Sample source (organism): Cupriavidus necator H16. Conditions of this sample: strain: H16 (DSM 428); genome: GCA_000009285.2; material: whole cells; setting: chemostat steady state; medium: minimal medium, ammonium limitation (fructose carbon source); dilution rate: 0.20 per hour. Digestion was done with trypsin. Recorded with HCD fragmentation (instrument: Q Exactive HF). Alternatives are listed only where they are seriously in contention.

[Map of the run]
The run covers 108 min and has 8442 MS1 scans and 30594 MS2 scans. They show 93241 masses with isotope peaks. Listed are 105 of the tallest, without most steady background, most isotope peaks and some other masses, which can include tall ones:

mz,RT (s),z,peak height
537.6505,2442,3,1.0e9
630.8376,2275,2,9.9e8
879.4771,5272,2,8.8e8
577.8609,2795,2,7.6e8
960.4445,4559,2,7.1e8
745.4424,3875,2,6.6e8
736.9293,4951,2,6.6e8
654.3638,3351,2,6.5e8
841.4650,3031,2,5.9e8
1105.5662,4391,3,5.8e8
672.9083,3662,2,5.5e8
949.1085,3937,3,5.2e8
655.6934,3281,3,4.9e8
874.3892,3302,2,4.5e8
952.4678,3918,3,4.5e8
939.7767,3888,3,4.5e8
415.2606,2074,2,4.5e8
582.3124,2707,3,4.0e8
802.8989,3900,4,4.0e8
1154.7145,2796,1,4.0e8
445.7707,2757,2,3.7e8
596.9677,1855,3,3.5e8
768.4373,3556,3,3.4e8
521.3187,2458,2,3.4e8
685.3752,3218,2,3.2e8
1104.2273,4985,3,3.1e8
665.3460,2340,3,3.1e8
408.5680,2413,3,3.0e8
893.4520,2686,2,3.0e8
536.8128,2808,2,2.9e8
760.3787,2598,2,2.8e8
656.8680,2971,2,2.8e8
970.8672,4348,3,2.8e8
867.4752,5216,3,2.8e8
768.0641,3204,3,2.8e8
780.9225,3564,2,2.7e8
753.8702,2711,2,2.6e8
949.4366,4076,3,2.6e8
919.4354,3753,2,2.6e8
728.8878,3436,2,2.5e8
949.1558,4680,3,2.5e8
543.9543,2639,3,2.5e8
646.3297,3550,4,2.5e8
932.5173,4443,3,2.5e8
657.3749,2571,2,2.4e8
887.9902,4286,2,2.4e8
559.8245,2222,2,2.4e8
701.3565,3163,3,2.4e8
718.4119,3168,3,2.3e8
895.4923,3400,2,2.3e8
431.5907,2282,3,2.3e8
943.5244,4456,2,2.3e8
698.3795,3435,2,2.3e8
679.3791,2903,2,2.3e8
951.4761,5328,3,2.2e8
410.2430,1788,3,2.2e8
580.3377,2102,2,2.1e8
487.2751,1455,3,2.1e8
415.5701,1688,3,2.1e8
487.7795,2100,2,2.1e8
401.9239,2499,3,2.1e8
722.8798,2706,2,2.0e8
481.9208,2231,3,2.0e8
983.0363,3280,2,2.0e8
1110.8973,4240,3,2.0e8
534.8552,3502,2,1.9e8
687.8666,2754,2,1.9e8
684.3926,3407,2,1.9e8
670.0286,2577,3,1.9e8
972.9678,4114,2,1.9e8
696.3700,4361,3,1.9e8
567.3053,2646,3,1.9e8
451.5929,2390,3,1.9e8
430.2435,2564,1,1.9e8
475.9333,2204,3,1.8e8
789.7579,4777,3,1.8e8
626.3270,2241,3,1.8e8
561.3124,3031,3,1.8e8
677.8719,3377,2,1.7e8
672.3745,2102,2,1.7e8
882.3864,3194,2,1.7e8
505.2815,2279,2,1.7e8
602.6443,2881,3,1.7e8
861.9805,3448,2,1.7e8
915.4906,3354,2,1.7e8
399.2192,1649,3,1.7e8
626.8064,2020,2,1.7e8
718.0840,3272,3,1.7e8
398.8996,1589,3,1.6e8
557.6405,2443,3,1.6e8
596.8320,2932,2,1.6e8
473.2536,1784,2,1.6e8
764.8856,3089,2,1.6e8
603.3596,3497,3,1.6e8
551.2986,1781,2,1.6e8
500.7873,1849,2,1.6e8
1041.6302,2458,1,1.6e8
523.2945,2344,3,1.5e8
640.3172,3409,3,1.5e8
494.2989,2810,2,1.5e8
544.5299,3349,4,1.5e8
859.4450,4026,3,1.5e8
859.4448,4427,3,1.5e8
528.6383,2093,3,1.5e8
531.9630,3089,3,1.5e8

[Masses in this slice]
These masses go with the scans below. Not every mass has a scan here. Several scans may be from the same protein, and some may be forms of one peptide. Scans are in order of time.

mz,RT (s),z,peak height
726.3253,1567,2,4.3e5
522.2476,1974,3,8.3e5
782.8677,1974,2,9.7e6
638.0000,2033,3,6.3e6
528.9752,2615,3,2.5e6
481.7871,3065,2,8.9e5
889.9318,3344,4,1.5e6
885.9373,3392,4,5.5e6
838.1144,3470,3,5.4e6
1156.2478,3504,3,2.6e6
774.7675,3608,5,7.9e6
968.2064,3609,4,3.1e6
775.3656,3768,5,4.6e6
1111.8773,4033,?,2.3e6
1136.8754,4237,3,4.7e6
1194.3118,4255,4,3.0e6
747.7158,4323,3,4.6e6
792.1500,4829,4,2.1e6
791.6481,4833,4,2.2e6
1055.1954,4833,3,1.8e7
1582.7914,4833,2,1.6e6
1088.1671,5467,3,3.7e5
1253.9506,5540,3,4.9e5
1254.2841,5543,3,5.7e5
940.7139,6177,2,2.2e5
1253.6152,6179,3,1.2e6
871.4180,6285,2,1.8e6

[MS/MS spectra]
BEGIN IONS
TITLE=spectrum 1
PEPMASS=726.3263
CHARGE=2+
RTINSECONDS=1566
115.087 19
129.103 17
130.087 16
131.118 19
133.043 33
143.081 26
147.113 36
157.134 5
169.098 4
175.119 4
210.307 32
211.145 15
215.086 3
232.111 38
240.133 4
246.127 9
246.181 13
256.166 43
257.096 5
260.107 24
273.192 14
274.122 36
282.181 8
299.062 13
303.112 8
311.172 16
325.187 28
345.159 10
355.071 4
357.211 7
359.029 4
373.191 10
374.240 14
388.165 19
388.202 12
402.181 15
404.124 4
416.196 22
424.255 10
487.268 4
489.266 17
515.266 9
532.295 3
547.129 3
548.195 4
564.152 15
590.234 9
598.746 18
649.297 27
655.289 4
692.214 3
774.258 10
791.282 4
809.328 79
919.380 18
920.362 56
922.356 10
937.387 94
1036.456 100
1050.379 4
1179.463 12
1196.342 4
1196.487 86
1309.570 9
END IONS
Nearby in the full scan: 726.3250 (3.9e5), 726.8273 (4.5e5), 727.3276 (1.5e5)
Candidate: AAIC(cam)VQC(cam)C(cam)DQVK
Posterior probability: 0.99
From: DUF47 domain-containing protein (H16_A2274, Q0K9F0)
Fragment annotation: 1036.46 y8 | 937.39 y7 | 1196.49 y9 | 809.33 y6 | 920.36 y7-NH3 | 256.17 b3 | 232.11 internal C(cam)V-CO | 274.12 internal IC(cam) | 147.11 y1 | 133.04 C(cam) immonium | 649.30 y5 | 143.08 b2 | 260.11 internal C(cam)V | 416.20 b4 | 115.09 a2 | 388.17 internal C(cam)VQ | 919.38 y7-H2O | 598.75 y9²⁺ | 129.10 y1-H2O | 489.27 y4 | 130.09 y1-NH3 | 564.15 internal QC(cam)C(cam)D | 374.24 y3 | 246.18 y2 | 1179.46 y9-NH3 | 388.20 a4 | 345.16 internal AIC(cam) | 373.19 internal IC(cam)V | 515.27 b5 | 590.23 y9-NH3²⁺ | 246.13 internal IC(cam)-CO | 1309.57 y10 | 357.21 y3-NH3 | 655.29 y10²⁺ | 487.27 a5 | 404.12 internal C(cam)DQ | 548.20 internal C(cam)VQC(cam)

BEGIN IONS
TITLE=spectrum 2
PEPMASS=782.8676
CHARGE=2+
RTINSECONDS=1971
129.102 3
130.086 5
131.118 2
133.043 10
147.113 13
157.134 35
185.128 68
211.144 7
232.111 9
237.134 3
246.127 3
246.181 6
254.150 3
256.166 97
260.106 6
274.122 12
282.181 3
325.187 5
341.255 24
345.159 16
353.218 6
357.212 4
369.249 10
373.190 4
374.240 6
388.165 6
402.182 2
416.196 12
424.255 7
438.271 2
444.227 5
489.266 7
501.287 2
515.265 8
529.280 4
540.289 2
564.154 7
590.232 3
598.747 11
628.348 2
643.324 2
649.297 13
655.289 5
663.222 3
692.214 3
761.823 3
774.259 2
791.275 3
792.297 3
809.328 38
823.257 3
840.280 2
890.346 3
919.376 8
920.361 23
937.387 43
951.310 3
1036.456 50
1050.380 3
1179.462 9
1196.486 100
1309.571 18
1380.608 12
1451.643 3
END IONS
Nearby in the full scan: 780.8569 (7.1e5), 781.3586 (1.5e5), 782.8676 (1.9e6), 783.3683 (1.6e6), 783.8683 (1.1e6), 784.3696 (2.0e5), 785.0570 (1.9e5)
Relative to scan 1, this peptide measures about 113.08 Da heavier. Recurring here: scan 1's y5, y6, y7, y8, y9, y9²⁺, y10 and y10²⁺. Moved by the same mass: that scan's b2 to 256.17 (b3 here), b3 to 369.25 (b4 here), b4 to 529.28 (b5 here), b5 to 628.35 (b6 here).
Candidate: LAAIC(cam)VQC(cam)C(cam)DQVK
Posterior probability: 0.99
From: DUF47 domain-containing protein (H16_A2274, Q0K9F0)
Fragment annotation: 1196.49 y9 | 256.17 b3 | 185.13 b2 | 1036.46 y8 | 937.39 y7 | 809.33 y6 | 157.13 a2 | 341.26 a4 | 920.36 y7-NH3 | 1309.57 y10 | 345.16 internal AIC(cam) | 147.11 y1 | 649.30 y5 | 416.20 internal AAIC(cam) | 1380.61 y11 | 274.12 internal IC(cam) | 598.75 y9²⁺ | 133.04 C(cam) immonium | 369.25 b4 | 232.11 internal C(cam)V-CO | 1179.46 y9-NH3 | 919.38 y7-H2O | 489.27 y4 | 564.15 internal QC(cam)C(cam)D | 388.17 internal C(cam)VQ | 260.11 internal C(cam)V | 246.18 y2 | 374.24 y3 | 130.09 y1-NH3 | 655.29 y10²⁺ | 444.23 internal AIC(cam)V | 529.28 b5 | 373.19 internal IC(cam)V | 357.21 y3-NH3 | 1451.64 y12 | 590.23 y9-NH3²⁺ | 129.10 y1-H2O | 246.13 internal IC(cam)-CO | 792.30 y6-NH3 | 501.29 a5 | 628.35 b6

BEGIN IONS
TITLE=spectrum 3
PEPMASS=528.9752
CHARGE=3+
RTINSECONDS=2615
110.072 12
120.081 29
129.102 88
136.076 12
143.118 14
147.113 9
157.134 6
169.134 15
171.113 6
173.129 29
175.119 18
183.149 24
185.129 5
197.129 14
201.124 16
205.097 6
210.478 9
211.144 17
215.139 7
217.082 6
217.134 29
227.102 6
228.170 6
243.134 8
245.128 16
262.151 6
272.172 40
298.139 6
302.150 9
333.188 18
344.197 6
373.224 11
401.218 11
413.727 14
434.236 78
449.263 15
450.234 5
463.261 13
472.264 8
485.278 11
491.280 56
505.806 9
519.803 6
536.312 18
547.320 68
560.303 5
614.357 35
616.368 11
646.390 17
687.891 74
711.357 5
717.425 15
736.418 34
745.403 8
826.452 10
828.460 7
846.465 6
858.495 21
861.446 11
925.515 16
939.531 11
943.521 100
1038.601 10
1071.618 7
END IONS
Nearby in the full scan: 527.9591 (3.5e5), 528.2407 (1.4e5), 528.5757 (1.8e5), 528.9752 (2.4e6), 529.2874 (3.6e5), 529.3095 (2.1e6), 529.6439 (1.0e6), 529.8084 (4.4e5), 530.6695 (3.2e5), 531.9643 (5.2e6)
Candidate: LPFGVKPEAVLTASR
Posterior probability: 0.99
From: Glucan biosynthesis protein D (H16_B1721, Q0K0G8)
Fragment annotation: 943.52 y9 | 434.24 y4 | 687.89 y13²⁺ | 547.32 y5 | 491.28 y14³⁺ | 614.36 y12²⁺ | 736.42 y14²⁺ | 120.08 F immonium | 217.13 internal PF-CO | 183.15 a2 | 536.31 y10²⁺ | 333.19 y3 | 175.12 y1 | 211.14 b2 | 646.39 y6 | 245.13 internal PF | 925.52 y9-H2O | 717.43 y7 | 143.12 internal AV-CO | 197.13 internal LT-H2O | 463.26 y9-H2O²⁺ | 939.53 b9 | 401.22 internal PFGV | 1038.60 b10 | 302.15 internal PFG | 472.26 y9²⁺ | 1071.62 y10 | 215.14 internal LT | 828.46 y8-H2O | 262.15 y2 | 205.10 internal FG | 171.11 internal AV | 298.14 internal PEA | 519.80 b10²⁺ | 227.10 internal PE | 846.47 y8 | 228.17 internal VK

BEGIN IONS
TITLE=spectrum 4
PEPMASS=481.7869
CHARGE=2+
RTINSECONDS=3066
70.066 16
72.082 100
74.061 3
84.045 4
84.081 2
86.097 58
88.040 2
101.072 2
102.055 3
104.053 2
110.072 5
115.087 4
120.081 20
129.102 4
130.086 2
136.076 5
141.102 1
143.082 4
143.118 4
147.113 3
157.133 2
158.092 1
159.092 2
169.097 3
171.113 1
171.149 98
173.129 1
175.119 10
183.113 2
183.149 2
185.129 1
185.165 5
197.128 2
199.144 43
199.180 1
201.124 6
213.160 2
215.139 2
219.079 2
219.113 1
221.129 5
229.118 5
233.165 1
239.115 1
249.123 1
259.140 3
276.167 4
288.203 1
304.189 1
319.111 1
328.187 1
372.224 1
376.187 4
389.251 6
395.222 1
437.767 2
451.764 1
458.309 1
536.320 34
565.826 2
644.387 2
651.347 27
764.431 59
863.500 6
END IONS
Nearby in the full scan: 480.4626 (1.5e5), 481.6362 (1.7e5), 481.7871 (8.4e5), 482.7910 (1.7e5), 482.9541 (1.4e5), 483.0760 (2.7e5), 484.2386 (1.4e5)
Candidate: VVLDFLTR
Posterior probability: 0.99
From: 3-Oxoadipate enol-lactone hydrolase (catD2, Q0K0V4)
Fragment annotation: 72.08 V immonium | 171.15 a2 | 764.43 y6 | 86.10 L/I immonium | 199.14 b2 | 536.32 y4 | 651.35 y5 | 120.08 F immonium | 175.12 y1 | 201.12 internal LD-CO | 389.25 y3 | 863.50 y7 | 185.17 internal VL-CO | 229.12 internal LD | 276.17 y2 | 376.19 internal LDF | 74.06 T immonium | 259.14 y2-NH3 | 213.16 internal VL | 88.04 D immonium | 197.13 internal LT-H2O | 215.14 internal LT | 328.19 internal VLD | 372.22 y3-NH3 | 158.09 y1-NH3

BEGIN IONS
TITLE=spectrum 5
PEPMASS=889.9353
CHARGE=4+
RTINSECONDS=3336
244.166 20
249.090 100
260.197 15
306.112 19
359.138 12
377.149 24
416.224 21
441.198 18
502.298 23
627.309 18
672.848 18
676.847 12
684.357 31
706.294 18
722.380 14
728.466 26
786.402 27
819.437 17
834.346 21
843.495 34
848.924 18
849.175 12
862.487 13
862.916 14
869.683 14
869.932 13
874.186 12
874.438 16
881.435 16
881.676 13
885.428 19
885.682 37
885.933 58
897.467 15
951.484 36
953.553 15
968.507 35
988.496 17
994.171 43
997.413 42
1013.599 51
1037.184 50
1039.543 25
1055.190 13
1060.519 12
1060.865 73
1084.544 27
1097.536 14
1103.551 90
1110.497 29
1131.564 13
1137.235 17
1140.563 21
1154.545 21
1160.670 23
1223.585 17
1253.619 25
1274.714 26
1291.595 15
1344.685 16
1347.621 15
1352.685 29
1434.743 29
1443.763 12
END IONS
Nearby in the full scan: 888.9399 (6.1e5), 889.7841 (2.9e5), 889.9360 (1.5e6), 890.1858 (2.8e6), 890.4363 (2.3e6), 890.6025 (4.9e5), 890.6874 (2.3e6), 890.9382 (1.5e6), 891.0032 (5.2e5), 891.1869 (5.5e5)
Candidate: M(ox)TGAAEQYQYILRDESLHC(cam)NFGIDLINQIK
Posterior probability: 0.99
From: Ribonucleoside-diphosphate reductase subunit beta (nrdB, Q0K6R2)
Fragment annotation: 249.09 b2 | 1103.55 y28³⁺ | 1060.87 y26³⁺ | 885.93 parent-NH3⁴⁺+i | 1013.60 y9 | 1037.18 y25³⁺ | 994.17 y24³⁺ | 885.68 parent-NH3⁴⁺ | 951.48 y23³⁺ | 843.50 y7 | 1434.74 y12 | 786.40 y13²⁺ | 1084.54 y27³⁺ | 728.47 y6 | 1274.71 y11 | 377.15 b4 | 1160.67 y10 | 502.30 y4 | 306.11 b3 | 885.43 parent-H2O⁴⁺ | 1137.24 y29³⁺ | 260.20 y2 | 359.14 b4-H2O

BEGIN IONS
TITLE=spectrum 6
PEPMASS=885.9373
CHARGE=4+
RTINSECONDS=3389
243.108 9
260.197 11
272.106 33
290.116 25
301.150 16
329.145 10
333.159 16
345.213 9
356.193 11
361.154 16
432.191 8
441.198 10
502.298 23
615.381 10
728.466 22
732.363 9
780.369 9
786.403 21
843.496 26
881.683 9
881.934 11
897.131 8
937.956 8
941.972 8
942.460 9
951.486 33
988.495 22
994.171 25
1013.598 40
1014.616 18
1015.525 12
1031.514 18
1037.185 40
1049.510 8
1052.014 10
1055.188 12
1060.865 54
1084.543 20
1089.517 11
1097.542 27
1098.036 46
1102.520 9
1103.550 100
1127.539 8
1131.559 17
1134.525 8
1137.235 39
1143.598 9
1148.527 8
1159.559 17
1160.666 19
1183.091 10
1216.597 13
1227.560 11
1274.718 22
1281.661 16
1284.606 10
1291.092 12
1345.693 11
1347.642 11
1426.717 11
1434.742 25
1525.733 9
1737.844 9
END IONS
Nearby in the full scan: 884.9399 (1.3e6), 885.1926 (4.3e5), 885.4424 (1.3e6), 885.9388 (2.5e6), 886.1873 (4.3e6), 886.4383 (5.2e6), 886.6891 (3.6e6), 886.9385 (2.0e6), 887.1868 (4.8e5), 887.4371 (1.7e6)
Against scan 5, this peptide measures about 15.99 Da lighter. Shared peaks include scan 5's y13²⁺, y23³⁺, y24³⁺, y25³⁺, y26³⁺, y27³⁺, y28³⁺ and y29³⁺. Moved by the same mass: that scan's b3 to 290.12, b4 to 361.15.
Candidate: MTGAAEQYQYILRDESLHC(cam)NFGIDLINQIK
Posterior probability: 0.99
From: Ribonucleoside-diphosphate reductase subunit beta (nrdB, Q0K6R2)
Fragment annotation: 1103.55 y28³⁺ | 1060.87 y26³⁺ | 1037.19 y25³⁺ | 1013.60 y9 | 1137.24 y29³⁺ | 951.49 y23³⁺ | 272.11 b3-H2O | 843.50 y7 | 994.17 y24³⁺ | 290.12 b3 | 1434.74 y12 | 502.30 y4 | 1274.72 y11 | 728.47 y6 | 786.40 y13²⁺ | 1084.54 y27³⁺ | 1160.67 y10 | 333.16 a4 | 361.15 b4 | 301.15 internal TGAA | 260.20 y2 | 1426.72 y23²⁺ | 356.19 internal INQ | 881.93 parent-NH3⁴⁺+i | 329.15 internal AEQ | 615.38 y5 | 881.68 parent-NH3⁴⁺ | 243.11 internal NQ | 1525.73 b13 | 897.13 y22³⁺ | 432.19 b5 | 941.97 y16-H2O²⁺

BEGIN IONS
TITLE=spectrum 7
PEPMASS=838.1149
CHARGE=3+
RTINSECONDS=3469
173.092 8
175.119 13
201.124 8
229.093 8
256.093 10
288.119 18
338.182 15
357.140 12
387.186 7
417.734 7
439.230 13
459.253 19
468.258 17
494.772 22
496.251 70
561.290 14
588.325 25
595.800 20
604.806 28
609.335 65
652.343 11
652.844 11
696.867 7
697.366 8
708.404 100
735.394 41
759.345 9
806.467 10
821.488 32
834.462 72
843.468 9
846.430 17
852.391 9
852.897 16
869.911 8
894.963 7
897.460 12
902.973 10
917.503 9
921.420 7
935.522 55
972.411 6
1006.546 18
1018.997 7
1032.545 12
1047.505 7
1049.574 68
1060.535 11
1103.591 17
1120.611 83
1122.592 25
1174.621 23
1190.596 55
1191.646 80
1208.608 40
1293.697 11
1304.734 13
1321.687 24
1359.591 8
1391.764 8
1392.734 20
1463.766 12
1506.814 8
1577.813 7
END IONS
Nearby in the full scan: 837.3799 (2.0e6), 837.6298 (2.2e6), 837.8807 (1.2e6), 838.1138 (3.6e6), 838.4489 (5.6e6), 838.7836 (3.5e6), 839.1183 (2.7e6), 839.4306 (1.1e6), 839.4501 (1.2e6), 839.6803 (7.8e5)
Candidate: RNLGFFVTADSLAANNIVLGTYR
Posterior probability: 0.99
From: Ribonucleoside-diphosphate reductase subunit beta (nrdB, Q0K6R2)
Fragment annotation: 708.40 y6 | 1120.61 y10 | 1191.65 y11 | 834.46 b7 | 496.25 y4 | 1049.57 y9 | 609.34 y5 | 1190.60 b11-H2O | 735.39 b6 | 1208.61 b11 | 821.49 y7 | 604.81 b11²⁺ | 588.33 b5 | 1321.69 b12 | 1174.62 y11-NH3 | 494.77 b9-H2O²⁺ | 595.80 b11-H2O²⁺ | 1392.73 b13 | 459.25 b8-H2O²⁺ | 288.12 internal TAD | 1006.55 b9 | 468.26 b8²⁺ | 846.43 b16²⁺ | 1103.59 y10-NH3 | 338.18 y2 | 561.29 b10²⁺ | 175.12 y1 | 439.23 y3 | 1304.73 y12 | 1463.77 b14 | 1032.55 y9-NH3 | 1293.70 a12 | 652.84 b12-H2O²⁺+i | 652.34 b12-H2O²⁺ | 902.97 b17²⁺ | 806.47 a7 | 917.50 b8-H2O | 173.09 internal TA | 1391.76 y13 | 697.37 b13²⁺+i | 201.12 internal VT | 229.09 internal NN | 696.87 b13²⁺ | 417.73 b7²⁺ | 387.19 internal VTAD | 1577.81 b15

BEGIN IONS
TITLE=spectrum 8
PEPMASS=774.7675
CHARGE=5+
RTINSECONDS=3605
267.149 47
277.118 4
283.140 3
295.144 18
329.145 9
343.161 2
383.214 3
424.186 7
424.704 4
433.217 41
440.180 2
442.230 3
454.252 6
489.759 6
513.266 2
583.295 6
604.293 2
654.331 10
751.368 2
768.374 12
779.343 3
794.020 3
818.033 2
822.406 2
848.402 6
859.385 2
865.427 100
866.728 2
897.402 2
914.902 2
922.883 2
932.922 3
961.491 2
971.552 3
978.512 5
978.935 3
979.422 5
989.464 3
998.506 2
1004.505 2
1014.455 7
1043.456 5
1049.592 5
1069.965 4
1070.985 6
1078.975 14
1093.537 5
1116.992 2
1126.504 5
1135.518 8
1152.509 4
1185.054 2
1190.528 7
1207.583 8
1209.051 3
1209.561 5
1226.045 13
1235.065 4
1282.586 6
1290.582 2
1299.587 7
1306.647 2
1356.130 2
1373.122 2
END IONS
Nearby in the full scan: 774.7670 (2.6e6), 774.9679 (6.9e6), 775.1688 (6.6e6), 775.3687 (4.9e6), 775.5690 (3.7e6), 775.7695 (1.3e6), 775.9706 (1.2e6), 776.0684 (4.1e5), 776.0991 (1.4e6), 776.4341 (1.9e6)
Candidate: FFEYFNQHADC(cam)AVTAAHELQALVNDLPNAEAHAR
Posterior probability: 0.90
From: DUF47 domain-containing protein (H16_A2274, Q0K9F0)
Fragment annotation: 865.43 y8 | 267.15 a2 | 433.22 y8²⁺ | 295.14 b2 | 1226.05 b21²⁺ | 768.37 y7 | 654.33 y6 | 329.15 internal VND | 1207.58 y11 | 424.19 b3 | 1190.53 b20²⁺ | 454.25 y4 | 1282.59 b22²⁺ | 583.30 y5 | 848.40 y8-NH3 | 489.76 y9²⁺ | 978.51 y9 | 1126.50 b19²⁺ | 1093.54 y10 | 424.70 y8-NH3²⁺ | 277.12 internal FE | 383.21 y3 | 794.02 b20³⁺ | 442.23 internal ELQA | 283.14 internal PNA | 343.16 internal NDL | 1306.65 y12 | 440.18 internal FEY | 961.49 y9-NH3 | 604.29 y11²⁺

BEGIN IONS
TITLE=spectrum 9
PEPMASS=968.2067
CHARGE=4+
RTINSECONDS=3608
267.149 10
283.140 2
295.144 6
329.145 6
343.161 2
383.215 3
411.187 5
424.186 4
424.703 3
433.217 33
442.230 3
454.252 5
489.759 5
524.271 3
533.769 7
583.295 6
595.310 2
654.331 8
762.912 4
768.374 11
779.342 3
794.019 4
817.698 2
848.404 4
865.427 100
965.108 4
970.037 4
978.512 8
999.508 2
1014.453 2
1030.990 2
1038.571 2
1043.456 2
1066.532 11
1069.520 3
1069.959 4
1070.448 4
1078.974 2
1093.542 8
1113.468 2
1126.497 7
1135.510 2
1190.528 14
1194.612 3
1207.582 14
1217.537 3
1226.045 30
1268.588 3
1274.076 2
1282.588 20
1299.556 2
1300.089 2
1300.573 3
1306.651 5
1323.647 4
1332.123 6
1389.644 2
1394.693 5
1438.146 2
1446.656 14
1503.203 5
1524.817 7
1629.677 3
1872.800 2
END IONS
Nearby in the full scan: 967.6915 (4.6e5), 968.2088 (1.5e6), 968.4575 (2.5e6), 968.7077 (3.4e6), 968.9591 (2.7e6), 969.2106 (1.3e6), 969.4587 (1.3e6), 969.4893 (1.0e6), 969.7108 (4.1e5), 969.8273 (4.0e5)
The same neutral mass as scan 8, at another charge and at about the same time. The peaks in common include that scan's y7, y8, y8²⁺, y9, y9²⁺, y10, y11 and y12.
Candidate: FFEYFNQHADC(cam)AVTAAHELQALVNDLPNAEAHAR
Posterior probability: 0.99
From: DUF47 domain-containing protein (H16_A2274, Q0K9F0)
Fragment annotation: 865.43 y8 | 433.22 y8²⁺ | 1226.05 b21²⁺ | 1282.59 b22²⁺ | 1190.53 b20²⁺ | 1207.58 y11 | 1446.66 b25²⁺ | 768.37 y7 | 267.15 a2 | 1093.54 y10 | 654.33 y6 | 978.51 y9 | 1126.50 b19²⁺ | 1332.12 b23²⁺ | 295.14 b2 | 329.15 internal VND | 583.30 y5 | 454.25 y4 | 1306.65 y12 | 489.76 y9²⁺ | 1503.20 b26²⁺ | 848.40 y8-NH3 | 794.02 b20³⁺ | 424.19 b3 | 1069.96 b18²⁺ | 1217.54 b21-NH3²⁺ | 1629.68 b13 | 383.22 y3 | 424.70 y8-NH3²⁺ | 442.23 internal ELQA | 817.70 b21³⁺ | 1438.15 b25-NH3²⁺ | 283.14 internal PNA | 1872.80 b16 | 1274.08 b22-NH3²⁺ | 999.51 y18²⁺ | 343.16 internal NDL

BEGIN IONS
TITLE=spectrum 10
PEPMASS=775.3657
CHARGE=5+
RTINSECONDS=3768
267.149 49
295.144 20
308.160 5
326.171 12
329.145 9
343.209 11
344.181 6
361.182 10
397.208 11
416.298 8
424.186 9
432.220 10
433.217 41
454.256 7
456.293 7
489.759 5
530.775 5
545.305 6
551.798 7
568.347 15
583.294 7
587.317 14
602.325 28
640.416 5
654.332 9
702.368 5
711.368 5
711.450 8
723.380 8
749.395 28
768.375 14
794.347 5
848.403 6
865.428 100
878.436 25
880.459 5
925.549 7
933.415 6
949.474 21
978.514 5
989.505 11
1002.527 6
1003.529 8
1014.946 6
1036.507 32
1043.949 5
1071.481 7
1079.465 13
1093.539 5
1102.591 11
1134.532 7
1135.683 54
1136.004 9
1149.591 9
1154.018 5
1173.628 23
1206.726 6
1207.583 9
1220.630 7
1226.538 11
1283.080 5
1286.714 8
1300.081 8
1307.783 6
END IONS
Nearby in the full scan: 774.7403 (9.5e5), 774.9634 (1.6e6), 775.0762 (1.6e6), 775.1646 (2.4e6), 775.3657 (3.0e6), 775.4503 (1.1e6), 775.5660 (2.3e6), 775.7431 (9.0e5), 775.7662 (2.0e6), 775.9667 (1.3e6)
Candidate: FFEYFN(deam)QHADC(cam)AVTAAHELQALVNDLPNAEAHAR isolated at M+2
Posterior probability: 0.60
Other candidates: FFEYFNQ(deam)HADC(cam)AVTAAHELQALVNDLPNAEAHAR isolated at M+2 (0.15); FFEYFNQHADC(cam)AVTAAHELQ(deam)ALVNDLPNAEAHAR isolated at M+2 (0.15)
From: DUF47 domain-containing protein (H16_A2274, Q0K9F0)
Fragment annotation, assuming the first: 865.43 y8 | 267.15 a2 | 433.22 y8²⁺ | 295.14 b2 | 768.38 y7 | 326.17 internal DLP | 1226.54 b21²⁺ | 1207.58 y11 | 424.19 b3 | 329.15 internal VND | 654.33 y6 | 583.29 y5 | 454.26 y4 | 848.40 y8-NH3 | 489.76 y9²⁺ | 978.51 y9 | 1283.08 b22²⁺ | 1093.54 y10 | 794.35 b20³⁺

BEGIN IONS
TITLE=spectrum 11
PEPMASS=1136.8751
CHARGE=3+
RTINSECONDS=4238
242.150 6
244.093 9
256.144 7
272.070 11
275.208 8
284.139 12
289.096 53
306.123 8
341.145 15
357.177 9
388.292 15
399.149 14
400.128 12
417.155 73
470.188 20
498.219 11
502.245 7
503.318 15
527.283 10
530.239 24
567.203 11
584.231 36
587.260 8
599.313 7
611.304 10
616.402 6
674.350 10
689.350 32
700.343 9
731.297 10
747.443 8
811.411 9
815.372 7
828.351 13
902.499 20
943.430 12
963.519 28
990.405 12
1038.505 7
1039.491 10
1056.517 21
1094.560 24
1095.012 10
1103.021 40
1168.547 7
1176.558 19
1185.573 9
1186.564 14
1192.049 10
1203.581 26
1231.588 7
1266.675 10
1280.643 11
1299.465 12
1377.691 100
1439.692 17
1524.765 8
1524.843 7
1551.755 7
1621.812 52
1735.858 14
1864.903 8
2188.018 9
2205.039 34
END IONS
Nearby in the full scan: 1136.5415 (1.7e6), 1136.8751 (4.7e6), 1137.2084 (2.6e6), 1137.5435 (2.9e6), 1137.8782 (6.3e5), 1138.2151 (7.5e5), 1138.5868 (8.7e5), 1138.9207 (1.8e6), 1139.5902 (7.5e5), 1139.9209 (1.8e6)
Candidate: C(cam)QQIGLDQLFPNEENPFPWMSEMIDLKK isolated at M+1
Posterior probability: 0.99
From: Ribonucleoside-diphosphate reductase subunit beta (nrdB, Q0K6R2)
Fragment annotation: 1377.69 y11 | 417.16 b3 | 289.10 b2 | 1621.81 y13 | 1103.02 y18²⁺ | 584.23 internal PNEEN | 2205.04 y18 | 689.35 y11²⁺ | 963.52 y8 | 1203.58 b10 | 1094.56 y9 | 530.24 b4 | 1056.52 b9 | 470.19 internal PNEE | 1176.56 y19²⁺ | 1439.69 y24²⁺ | 388.29 y3 | 341.15 internal PNE | 503.32 y4 | 1186.56 b10-NH3 | 1735.86 y14 | 399.15 b3-H2O | 284.14 internal PW | 943.43 b8 | 400.13 b3-NH3 | 1280.64 y10 | 272.07 b2-NH3 | 1039.49 b9-NH3 | 244.09 internal DQ | 2188.02 y18-NH3 | 811.41 y13²⁺ | 1185.57 b10-H2O | 357.18 internal LDQ | 700.34 b6 | 747.44 y6 | 275.21 y2 | 587.26 b5 | 1864.90 y15 | 1524.77 y12 | 1038.51 b9-H2O | 502.25 a4 | 1551.76 y26-NH3²⁺ | 815.37 b7 | 256.14 internal PW-CO | 242.15 internal QI | 616.40 y5

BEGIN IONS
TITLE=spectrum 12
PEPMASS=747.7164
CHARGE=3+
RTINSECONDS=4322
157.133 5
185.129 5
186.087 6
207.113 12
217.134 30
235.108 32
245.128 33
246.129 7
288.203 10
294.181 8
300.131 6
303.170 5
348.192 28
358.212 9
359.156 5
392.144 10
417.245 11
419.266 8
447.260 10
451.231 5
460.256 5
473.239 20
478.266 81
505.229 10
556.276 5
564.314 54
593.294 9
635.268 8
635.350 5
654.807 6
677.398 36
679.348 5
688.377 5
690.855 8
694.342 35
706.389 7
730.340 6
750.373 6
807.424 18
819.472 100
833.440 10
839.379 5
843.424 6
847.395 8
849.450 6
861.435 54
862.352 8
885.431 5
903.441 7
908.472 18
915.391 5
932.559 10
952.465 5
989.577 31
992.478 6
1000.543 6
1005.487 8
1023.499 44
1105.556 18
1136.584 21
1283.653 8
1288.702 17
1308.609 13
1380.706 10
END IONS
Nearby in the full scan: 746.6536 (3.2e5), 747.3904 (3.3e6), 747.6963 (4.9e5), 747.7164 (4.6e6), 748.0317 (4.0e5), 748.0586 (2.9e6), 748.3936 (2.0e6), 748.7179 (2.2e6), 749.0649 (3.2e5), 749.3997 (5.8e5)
Candidate: DKDEFLIPFIDTLTDPSFK
Posterior probability: 0.99
From: Ribonucleoside-diphosphate reductase subunit beta (nrdB, Q0K6R2)
Fragment annotation: 478.27 y4 | 861.44 b7 | 1023.50 y9 | 694.34 y6 | 1136.58 y10 | 473.24 internal PFID | 1105.56 b9 | 807.42 y7 | 908.47 y8 | 833.44 a7 | 1380.71 y12 | 505.23 internal DEFL | 392.14 internal DEF | 358.21 internal IPF | 593.29 y5 | 294.18 y2 | 1283.65 y11 | 635.27 b5 | 690.86 y12²⁺ | 1005.49 y9-H2O | 843.42 b7-H2O | 730.34 b6-H2O | 460.26 y4-H2O | 359.16 b3

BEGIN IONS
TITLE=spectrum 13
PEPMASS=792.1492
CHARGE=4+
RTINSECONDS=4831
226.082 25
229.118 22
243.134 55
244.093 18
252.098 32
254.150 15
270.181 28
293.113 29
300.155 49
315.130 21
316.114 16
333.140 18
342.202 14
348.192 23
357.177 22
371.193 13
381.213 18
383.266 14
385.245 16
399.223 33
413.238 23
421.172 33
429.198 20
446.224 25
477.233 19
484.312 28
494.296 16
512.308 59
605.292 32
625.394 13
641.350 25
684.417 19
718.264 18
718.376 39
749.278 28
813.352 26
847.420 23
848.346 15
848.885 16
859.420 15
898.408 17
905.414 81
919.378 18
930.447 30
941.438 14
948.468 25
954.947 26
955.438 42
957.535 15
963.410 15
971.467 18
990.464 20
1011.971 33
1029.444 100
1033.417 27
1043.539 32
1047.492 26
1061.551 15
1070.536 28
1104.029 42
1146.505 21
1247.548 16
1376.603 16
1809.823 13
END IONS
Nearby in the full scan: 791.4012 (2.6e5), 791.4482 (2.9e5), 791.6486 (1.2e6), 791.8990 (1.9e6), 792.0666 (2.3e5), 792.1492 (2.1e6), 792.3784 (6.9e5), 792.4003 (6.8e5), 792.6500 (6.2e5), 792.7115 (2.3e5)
Candidate: AIYEQLETITDKC(cam)EDVANIIEGIVLENA isolated at M+2
Posterior probability: 0.99
From: DUF47 domain-containing protein (H16_A2274, Q0K9F0)
Fragment annotation: 905.41 b15²⁺ | 300.16 internal IEG | 1104.03 b19²⁺ | 718.38 b6 | 399.22 internal EGIV | 421.17 internal YEQ | 605.29 b5 | 1043.54 b9-H2O | 270.18 internal GIV | 954.95 b16²⁺ | 1047.49 b18²⁺ | 641.35 y6-NH3 | 948.47 b8 | 446.22 y4 | 847.42 b7 | 413.24 internal IIEG | 348.19 b3 | 357.18 internal LEN | 315.13 y3-H2O | 990.46 b17²⁺ | 429.20 y4-NH3 | 477.23 b4 | 333.14 y3 | 316.11 y3-NH3 | 1061.55 b9 | 383.27 internal GIVL | 342.20 internal VLE | 1809.82 b15 | 371.19 internal EQL

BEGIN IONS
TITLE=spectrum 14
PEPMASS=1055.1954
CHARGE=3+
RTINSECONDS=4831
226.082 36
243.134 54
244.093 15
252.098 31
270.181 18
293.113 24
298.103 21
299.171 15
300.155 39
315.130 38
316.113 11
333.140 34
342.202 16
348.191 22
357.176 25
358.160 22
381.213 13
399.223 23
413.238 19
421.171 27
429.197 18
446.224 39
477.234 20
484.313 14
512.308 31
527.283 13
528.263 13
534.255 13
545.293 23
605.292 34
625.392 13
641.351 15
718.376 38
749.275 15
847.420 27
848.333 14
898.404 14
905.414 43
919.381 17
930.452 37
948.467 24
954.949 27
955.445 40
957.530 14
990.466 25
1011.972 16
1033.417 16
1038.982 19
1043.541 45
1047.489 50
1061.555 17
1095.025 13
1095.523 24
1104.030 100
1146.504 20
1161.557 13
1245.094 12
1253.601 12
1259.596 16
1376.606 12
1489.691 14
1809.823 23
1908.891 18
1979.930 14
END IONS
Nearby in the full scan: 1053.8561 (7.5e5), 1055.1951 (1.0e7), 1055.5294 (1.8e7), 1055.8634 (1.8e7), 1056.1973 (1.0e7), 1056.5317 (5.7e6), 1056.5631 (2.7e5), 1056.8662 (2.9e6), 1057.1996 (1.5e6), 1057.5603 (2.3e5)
Candidate: AIYEQLETITDKC(cam)EDVANIIEGIVLENA
Posterior probability: 0.99
From: DUF47 domain-containing protein (H16_A2274, Q0K9F0)
Fragment annotation: 1104.03 b19²⁺ | 243.13 internal LE | 1047.49 b18²⁺ | 1043.54 b9-H2O | 905.41 b15²⁺ | 955.45 b16²⁺+i | 446.22 y4 | 300.16 internal IEG | 315.13 y3-H2O | 718.38 b6 | 930.45 b8-H2O | 226.08 internal EN-H2O | 605.29 b5 | 333.14 y3 | 954.95 b16²⁺ | 421.17 internal YEQ | 847.42 b7 | 990.47 b17²⁺ | 357.18 internal LEN | 293.11 internal YE | 1095.52 b19-NH3²⁺ | 948.47 b8 | 1809.82 b15 | 399.22 internal EGIV | 545.29 y5 | 348.19 b3 | 477.23 b4 | 413.24 internal IIEG | 1038.98 b18-NH3²⁺ | 1908.89 b16 | 429.20 y4-NH3 | 270.18 internal GIV | 1061.56 b9 | 342.20 internal VLE | 299.17 internal ANI | 641.35 y6-NH3 | 244.09 internal EN | 1979.93 b17 | 957.53 y9 | 527.28 y5-H2O | 528.26 y5-NH3 | 1095.03 b19-H2O²⁺ | 534.26 internal IYEQ | 1253.60 b22²⁺ | 1245.09 b22-NH3²⁺ | 316.11 y3-NH3

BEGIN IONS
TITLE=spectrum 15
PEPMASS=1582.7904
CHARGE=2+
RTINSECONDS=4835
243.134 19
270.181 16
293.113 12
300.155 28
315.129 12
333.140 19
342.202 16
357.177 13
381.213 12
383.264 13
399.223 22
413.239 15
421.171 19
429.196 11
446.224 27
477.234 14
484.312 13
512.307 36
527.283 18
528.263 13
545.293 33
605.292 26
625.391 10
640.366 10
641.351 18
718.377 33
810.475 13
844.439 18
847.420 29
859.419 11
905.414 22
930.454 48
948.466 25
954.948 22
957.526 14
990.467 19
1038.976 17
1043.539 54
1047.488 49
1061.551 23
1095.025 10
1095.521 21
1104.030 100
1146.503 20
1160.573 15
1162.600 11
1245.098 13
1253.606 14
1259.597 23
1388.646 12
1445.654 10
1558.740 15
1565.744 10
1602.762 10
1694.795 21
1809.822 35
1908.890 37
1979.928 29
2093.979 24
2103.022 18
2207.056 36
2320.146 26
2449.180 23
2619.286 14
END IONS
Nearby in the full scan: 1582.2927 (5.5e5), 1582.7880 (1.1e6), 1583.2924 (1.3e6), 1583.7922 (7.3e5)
Candidate: AIYEQLETITDKC(cam)EDVANIIEGIVLENA isolated at M+1
Posterior probability: 0.99
From: DUF47 domain-containing protein (H16_A2274, Q0K9F0)
Fragment annotation: 1104.03 b19²⁺ | 1043.54 b9-H2O | 1047.49 b18²⁺ | 930.45 b8-H2O | 1908.89 b16 | 2207.06 b19 | 1809.82 b15 | 718.38 b6 | 545.29 y5 | 847.42 b7 | 1979.93 b17 | 300.16 internal IEG | 446.22 y4 | 2320.15 b20 | 605.29 b5 | 948.47 b8 | 2093.98 b18 | 2449.18 b21 | 1061.55 b9 | 399.22 internal EGIV | 954.95 b16²⁺ | 905.41 b15²⁺ | 1095.52 b19-NH3²⁺ | 1694.80 b14 | 421.17 internal YEQ | 333.14 y3 | 990.47 b17²⁺ | 243.13 internal LE | 641.35 y6-NH3 | 527.28 y5-H2O | 2103.02 y19 | 844.44 y8 | 1038.98 b18-NH3²⁺ | 342.20 internal VLE | 270.18 internal GIV | 413.24 internal IIEG | 1160.57 b20²⁺ | 2619.29 b23 | 957.53 y9 | 1253.61 b22²⁺ | 477.23 b4 | 1245.10 b22-NH3²⁺ | 383.26 internal GIVL | 528.26 y5-NH3 | 357.18 internal LEN | 315.13 y3-H2O | 293.11 internal YE | 1162.60 b10 | 429.20 y4-NH3 | 640.37 y6-H2O | 1565.74 b13 | 1095.03 b19-H2O²⁺

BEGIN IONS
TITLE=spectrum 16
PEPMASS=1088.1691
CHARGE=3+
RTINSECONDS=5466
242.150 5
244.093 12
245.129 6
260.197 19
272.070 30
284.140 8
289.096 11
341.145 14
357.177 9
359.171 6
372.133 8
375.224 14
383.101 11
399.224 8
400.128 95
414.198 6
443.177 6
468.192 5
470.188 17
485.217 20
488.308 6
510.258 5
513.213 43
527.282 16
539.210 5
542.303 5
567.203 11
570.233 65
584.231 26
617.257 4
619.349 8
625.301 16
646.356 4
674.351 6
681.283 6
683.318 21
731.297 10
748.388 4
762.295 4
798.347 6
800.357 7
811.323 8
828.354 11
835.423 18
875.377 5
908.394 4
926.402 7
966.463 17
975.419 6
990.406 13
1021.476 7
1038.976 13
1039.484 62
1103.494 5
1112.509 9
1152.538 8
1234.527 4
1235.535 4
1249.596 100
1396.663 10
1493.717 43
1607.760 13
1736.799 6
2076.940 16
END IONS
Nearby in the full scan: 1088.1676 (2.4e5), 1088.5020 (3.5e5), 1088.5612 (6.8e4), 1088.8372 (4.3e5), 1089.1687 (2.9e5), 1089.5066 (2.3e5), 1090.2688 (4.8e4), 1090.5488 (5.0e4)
Candidate: C(cam)QQ(-nh3)IGLDQLFPNEENPFPWMSEMIDLK
Posterior probability: 0.60
Other candidates: C(cam)Q(-nh3)QIGLDQLFPNEENPFPWMSEMIDLK (0.15)
From: Ribonucleoside-diphosphate reductase subunit beta (nrdB, Q0K6R2), if the peptide is right
Fragment annotation, assuming the first: 1249.60 y10 | 400.13 b3 | 570.23 b5 | 1039.48 b9 | 1493.72 y12 | 513.21 b4 | 272.07 b2-NH3 | 584.23 internal PNEEN | 683.32 b6 | 485.22 a4 | 260.20 y2 | 835.42 y7 | 966.46 y8 | 470.19 internal PNEE | 2076.94 y17 | 625.30 y10²⁺ | 375.22 y3 | 341.15 internal PNE | 1038.98 y17²⁺ | 1607.76 y13 | 244.09 internal DQ | 383.10 b3-NH3 | 289.10 b2 | 1396.66 y11 | 357.18 internal LDQ | 1112.51 y18²⁺ | 1152.54 y9 | 619.35 y5 | 284.14 internal PW | 399.22 internal IGLD | 372.13 a3 | 926.40 b8 | 1021.48 b9-H2O | 488.31 y4 | 798.35 b7 | 245.13 internal FP | 1736.80 y14 | 414.20 internal GLDQ | 681.28 internal PNEENP | 359.17 internal FPN | 242.15 internal QL | 1103.49 y18-H2O²⁺ | 762.30 internal PWMSEM | 748.39 y6 | 908.39 b8-H2O

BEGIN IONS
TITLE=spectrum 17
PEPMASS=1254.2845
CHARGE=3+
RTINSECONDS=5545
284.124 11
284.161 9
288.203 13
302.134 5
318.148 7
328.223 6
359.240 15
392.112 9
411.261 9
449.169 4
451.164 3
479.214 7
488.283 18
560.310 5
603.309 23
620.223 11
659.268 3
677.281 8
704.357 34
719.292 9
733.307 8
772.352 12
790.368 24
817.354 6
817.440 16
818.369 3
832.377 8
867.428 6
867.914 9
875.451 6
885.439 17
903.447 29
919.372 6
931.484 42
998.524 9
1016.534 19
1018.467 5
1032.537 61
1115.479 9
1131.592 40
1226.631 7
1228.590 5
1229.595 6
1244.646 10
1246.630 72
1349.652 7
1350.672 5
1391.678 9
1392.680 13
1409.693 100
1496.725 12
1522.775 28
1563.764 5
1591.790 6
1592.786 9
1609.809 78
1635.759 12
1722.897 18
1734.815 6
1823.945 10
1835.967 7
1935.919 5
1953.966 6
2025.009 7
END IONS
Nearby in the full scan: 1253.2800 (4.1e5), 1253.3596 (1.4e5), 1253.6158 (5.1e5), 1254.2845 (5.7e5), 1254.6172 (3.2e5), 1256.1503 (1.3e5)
Candidate: LITTMDDILDLM(ox)EDVAETISLYDVTNLTDEALR isolated at M+3
Posterior probability: 0.99
From: DUF47 domain-containing protein (H16_A2274, Q0K9F0)
Fragment annotation: 1409.69 y12 | 1609.81 y14 | 1246.63 y11 | 1032.54 y9 | 931.48 y8 | 1131.59 y10 | 704.36 y6 | 903.45 b8 | 1522.78 y13 | 790.37 b7 | 603.31 y5 | 1016.53 b9 | 1722.90 y15 | 488.28 y4 | 885.44 b8-H2O | 817.44 y7 | 359.24 y3 | 1392.68 b12+i | 288.20 y2 | 772.35 b7-H2O | 1635.76 b14 | 284.12 internal AET-H2O | 1823.95 y16 | 1244.65 b11 | 1391.68 b12 | 411.26 b4-H2O | 998.52 b9-H2O | 1592.79 y14-NH3 | 392.11 internal M(ox)ED | 479.21 internal SLYD | 1226.63 b11-H2O | 1591.79 y14-H2O | 875.45 a8 | 328.22 b3 | 1734.82 b15 | 1229.60 y11-NH3 | 302.13 internal AET | 560.31 b5 | 449.17 internal TTMD

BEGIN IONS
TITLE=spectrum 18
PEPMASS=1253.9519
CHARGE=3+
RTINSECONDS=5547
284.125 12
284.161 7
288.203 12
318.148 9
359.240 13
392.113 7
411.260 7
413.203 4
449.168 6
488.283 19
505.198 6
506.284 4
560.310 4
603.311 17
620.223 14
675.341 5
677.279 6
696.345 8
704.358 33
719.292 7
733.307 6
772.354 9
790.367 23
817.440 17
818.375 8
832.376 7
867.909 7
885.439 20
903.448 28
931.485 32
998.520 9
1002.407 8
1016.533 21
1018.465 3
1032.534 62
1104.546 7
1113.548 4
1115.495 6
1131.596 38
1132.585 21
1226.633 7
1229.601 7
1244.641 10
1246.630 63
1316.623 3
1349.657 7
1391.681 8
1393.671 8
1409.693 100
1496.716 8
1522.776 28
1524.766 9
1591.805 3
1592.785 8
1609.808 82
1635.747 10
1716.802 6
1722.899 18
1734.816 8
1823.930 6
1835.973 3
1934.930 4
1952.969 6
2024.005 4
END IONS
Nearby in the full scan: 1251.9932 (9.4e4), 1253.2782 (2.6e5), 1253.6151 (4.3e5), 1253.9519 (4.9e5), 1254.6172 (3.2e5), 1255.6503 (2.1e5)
Candidate: LITTMDDILDLM(ox)EDVAETISLYDVTNLTDEALR isolated at M+2
Posterior probability: 0.99
From: DUF47 domain-containing protein (H16_A2274, Q0K9F0)
Fragment annotation: 1409.69 y12 | 1609.81 y14 | 1246.63 y11 | 1032.53 y9 | 1131.60 y10 | 704.36 y6 | 931.49 y8 | 903.45 b8 | 1522.78 y13 | 790.37 b7 | 1016.53 b9 | 885.44 b8-H2O | 488.28 y4 | 1722.90 y15 | 817.44 y7 | 603.31 y5 | 359.24 y3 | 288.20 y2 | 1244.64 b11 | 1635.75 b14 | 772.35 b7-H2O | 998.52 b9-H2O | 696.35 y12-H2O²⁺ | 1391.68 b12 | 1592.79 y14-NH3 | 1734.82 b15 | 411.26 b4-H2O | 1226.63 b11-H2O | 1229.60 y11-NH3 | 392.11 internal M(ox)ED | 1716.80 b15-H2O | 505.20 internal DLM(ox)E | 1823.93 y16 | 1952.97 y17 | 449.17 internal TTMD | 675.34 b6 | 560.31 b5 | 2024.01 y18 | 1113.55 b10-H2O | 1591.81 y14-H2O

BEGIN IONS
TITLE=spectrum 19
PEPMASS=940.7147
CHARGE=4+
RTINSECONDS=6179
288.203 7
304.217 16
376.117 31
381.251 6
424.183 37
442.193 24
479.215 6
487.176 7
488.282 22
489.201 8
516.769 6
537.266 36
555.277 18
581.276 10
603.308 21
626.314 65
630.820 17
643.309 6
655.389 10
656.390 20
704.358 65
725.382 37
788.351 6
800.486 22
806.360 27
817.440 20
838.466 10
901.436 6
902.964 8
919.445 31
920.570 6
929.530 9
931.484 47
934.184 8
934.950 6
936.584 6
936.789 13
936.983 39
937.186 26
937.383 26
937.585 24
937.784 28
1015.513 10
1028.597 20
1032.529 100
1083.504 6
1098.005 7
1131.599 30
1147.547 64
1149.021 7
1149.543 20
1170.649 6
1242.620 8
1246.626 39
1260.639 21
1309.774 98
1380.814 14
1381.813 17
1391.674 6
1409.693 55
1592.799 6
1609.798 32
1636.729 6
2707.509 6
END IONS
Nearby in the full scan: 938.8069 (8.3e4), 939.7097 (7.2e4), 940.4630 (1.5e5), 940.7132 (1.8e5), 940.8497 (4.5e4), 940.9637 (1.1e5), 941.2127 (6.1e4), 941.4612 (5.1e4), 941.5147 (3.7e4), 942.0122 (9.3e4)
Candidate: LITTM(ox)DDILDLMEDVAETISLYDVTNLTDEALR isolated at M+2
Posterior probability: 0.99
From: DUF47 domain-containing protein (H16_A2274, Q0K9F0)
Fragment annotation: 1032.53 b9 | 704.36 y6 | 1147.55 b10 | 1409.69 y12 | 931.48 y8 | 1246.63 y11 | 1609.80 y14 | 919.45 b8 | 376.12 internal MED | 1131.60 y10 | 806.36 b7 | 488.28 y4 | 1260.64 b11 | 603.31 y5 | 817.44 y7 | 1015.51 y9-NH3 | 489.20 internal DLME | 1242.62 b11-H2O | 288.20 y2 | 788.35 b7-H2O | 479.22 internal SLYD | 516.77 y9²⁺ | 1391.67 b12 | 901.44 b8-H2O

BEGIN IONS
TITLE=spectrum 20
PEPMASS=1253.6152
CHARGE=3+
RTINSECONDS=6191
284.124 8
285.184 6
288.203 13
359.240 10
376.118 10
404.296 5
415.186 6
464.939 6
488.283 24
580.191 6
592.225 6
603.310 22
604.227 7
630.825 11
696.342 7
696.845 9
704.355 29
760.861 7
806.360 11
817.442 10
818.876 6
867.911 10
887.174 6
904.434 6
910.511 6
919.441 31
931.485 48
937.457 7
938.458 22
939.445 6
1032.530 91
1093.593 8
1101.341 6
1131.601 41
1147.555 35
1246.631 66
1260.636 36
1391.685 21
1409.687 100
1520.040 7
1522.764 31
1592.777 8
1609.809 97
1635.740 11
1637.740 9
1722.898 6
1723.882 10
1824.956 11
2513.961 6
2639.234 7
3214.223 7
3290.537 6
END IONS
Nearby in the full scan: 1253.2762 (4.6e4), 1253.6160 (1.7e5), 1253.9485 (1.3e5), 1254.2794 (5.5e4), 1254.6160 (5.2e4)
Candidate: LITTM(ox)DDILDLMEDVAETISLYDVTNLTDEALR isolated at M+1
Posterior probability: 0.99
From: DUF47 domain-containing protein (H16_A2274, Q0K9F0)
Fragment annotation: 1409.69 y12 | 1609.81 y14 | 1032.53 b9 | 1246.63 y11 | 931.49 y8 | 1131.60 y10 | 1260.64 b11 | 1147.56 b10 | 1522.76 y13 | 919.44 b8 | 704.36 y6 | 488.28 y4 | 603.31 y5 | 1391.69 b12 | 288.20 y2 | 1635.74 b14 | 806.36 b7 | 376.12 internal MED | 817.44 y7 | 359.24 y3 | 696.85 y12-H2O²⁺+i | 1592.78 y14-NH3 | 696.34 y12-H2O²⁺ | 1722.90 y15 | 415.19 internal EDVA

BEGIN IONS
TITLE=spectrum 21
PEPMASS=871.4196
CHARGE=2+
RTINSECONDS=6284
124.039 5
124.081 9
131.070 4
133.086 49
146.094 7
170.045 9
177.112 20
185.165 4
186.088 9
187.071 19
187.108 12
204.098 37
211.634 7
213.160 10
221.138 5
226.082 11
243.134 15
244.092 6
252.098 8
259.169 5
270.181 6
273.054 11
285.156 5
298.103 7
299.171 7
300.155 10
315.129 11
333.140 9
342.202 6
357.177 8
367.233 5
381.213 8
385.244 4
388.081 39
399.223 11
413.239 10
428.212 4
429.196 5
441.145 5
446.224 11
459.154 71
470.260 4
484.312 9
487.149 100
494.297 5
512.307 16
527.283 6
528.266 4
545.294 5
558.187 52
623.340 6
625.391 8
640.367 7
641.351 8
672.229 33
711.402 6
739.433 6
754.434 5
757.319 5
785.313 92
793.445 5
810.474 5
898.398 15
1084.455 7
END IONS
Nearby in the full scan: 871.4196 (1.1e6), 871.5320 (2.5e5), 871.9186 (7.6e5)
Relative to scan 14, this peptide measures about 1421.74 Da lighter. The peaks in common include scan 14's y3, y4 and y5. Moved by the same mass: that scan's b15 to 388.08 (b3 here), b16 to 487.15 (b4 here), b17 to 558.19 (b5 here).
Candidate: C(pyrocam)EDVANIIEGIVLENA
Posterior probability: 0.75
From: DUF47 domain-containing protein (H16_A2274, Q0K9F0), if the peptide is right
Fragment annotation: 487.15 b4 | 785.31 b7 | 459.15 a4 | 558.19 b5 | 388.08 b3 | 204.10 y2 | 672.23 b6 | 187.07 y2-NH3 | 243.13 internal IE | 898.40 b8 | 226.08 internal EN-H2O | 399.22 internal EGIV | 315.13 y3-H2O | 446.22 y4 | 273.05 b2 | 300.16 internal IEG | 213.16 internal IV | 413.24 internal IIEG | 186.09 y2-H2O | 333.14 y3 | 357.18 internal LEN | 641.35 y6-NH3 | 640.37 y6-H2O | 299.17 internal ANI | 1084.46 b10 | 270.18 internal GIV | 527.28 y5-H2O | 342.20 internal VLE | 244.09 internal EN | 545.29 y5 | 757.32 a7 | 429.20 y4-NH3 | 285.16 internal VAN | 528.27 y5-NH3 | 428.21 y4-H2O | 185.17 internal IV-CO | 470.26 internal NIIE

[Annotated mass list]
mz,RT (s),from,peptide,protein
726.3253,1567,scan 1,AAIC(cam)VQC(cam)C(cam)DQVK,DUF47 domain-containing protein (Q0K9F0)
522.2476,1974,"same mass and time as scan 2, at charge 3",LAAIC(cam)VQC(cam)C(cam)DQVK,DUF47 domain-containing protein (Q0K9F0)
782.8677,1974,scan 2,LAAIC(cam)VQC(cam)C(cam)DQVK,DUF47 domain-containing protein (Q0K9F0)
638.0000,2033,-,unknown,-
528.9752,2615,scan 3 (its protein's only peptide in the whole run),LPFGVKPEAVLTASR,Glucan biosynthesis protein D (Q0K0G8) (rests on one peptide)
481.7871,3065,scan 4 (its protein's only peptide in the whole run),VVLDFLTR,catD2 (rests on one peptide)
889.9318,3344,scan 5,M(ox)TGAAEQYQYILRDESLHC(cam)NFGIDLINQIK,nrdB
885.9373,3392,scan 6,MTGAAEQYQYILRDESLHC(cam)NFGIDLINQIK,nrdB
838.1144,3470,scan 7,RNLGFFVTADSLAANNIVLGTYR,nrdB
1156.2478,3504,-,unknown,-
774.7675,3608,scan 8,FFEYFNQHADC(cam)AVTAAHELQALVNDLPNAEAHAR,DUF47 domain-containing protein (Q0K9F0)
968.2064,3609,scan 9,FFEYFNQHADC(cam)AVTAAHELQALVNDLPNAEAHAR,DUF47 domain-containing protein (Q0K9F0)
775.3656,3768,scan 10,FFEYFN(deam)QHADC(cam)AVTAAHELQALVNDLPNAEAHAR isolated at M+2 (uncertain),DUF47 domain-containing protein (Q0K9F0)
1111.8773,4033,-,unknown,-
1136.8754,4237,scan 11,C(cam)QQIGLDQLFPNEENPFPWMSEMIDLKK isolated at M+1,nrdB
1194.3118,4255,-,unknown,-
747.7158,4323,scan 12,DKDEFLIPFIDTLTDPSFK,nrdB
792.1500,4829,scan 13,AIYEQLETITDKC(cam)EDVANIIEGIVLENA isolated at M+2,DUF47 domain-containing protein (Q0K9F0)
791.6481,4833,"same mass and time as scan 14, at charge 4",AIYEQLETITDKC(cam)EDVANIIEGIVLENA,DUF47 domain-containing protein (Q0K9F0)
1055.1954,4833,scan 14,AIYEQLETITDKC(cam)EDVANIIEGIVLENA,DUF47 domain-containing protein (Q0K9F0)
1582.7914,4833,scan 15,AIYEQLETITDKC(cam)EDVANIIEGIVLENA isolated at M+1,DUF47 domain-containing protein (Q0K9F0)
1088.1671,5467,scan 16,C(cam)QQ(-nh3)IGLDQLFPNEENPFPWMSEMIDLK (uncertain),"nrdB, if the peptide is right"
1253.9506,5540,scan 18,LITTMDDILDLM(ox)EDVAETISLYDVTNLTDEALR isolated at M+2,DUF47 domain-containing protein (Q0K9F0)
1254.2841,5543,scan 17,LITTMDDILDLM(ox)EDVAETISLYDVTNLTDEALR isolated at M+3,DUF47 domain-containing protein (Q0K9F0)
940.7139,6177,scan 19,LITTM(ox)DDILDLMEDVAETISLYDVTNLTDEALR isolated at M+2,DUF47 domain-containing protein (Q0K9F0)
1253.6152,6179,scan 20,LITTM(ox)DDILDLMEDVAETISLYDVTNLTDEALR isolated at M+1,DUF47 domain-containing protein (Q0K9F0)
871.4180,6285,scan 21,C(pyrocam)EDVANIIEGIVLENA (uncertain),"DUF47 domain-containing protein (Q0K9F0), if the peptide is right"

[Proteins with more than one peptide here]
- Scans 1, 2, 8, 9, 10, 13, 14, 15, 17, 18, 19 and 20: 5 peptides of DUF47 domain-containing protein (H16_A2274, Q0K9F0). These scans cover residues 12-45, 81-126 and 181-208 of its 208 residues. Scan 21 may belong here too.
- Scans 5, 6, 7, 11 and 12: 4 peptides of Ribonucleoside-diphosphate reductase subunit beta (nrdB, Q0K6R2). These scans cover residues 127-149, 200-218, 260-289 and 347-374 of its 395 residues. Scan 16 may belong here too.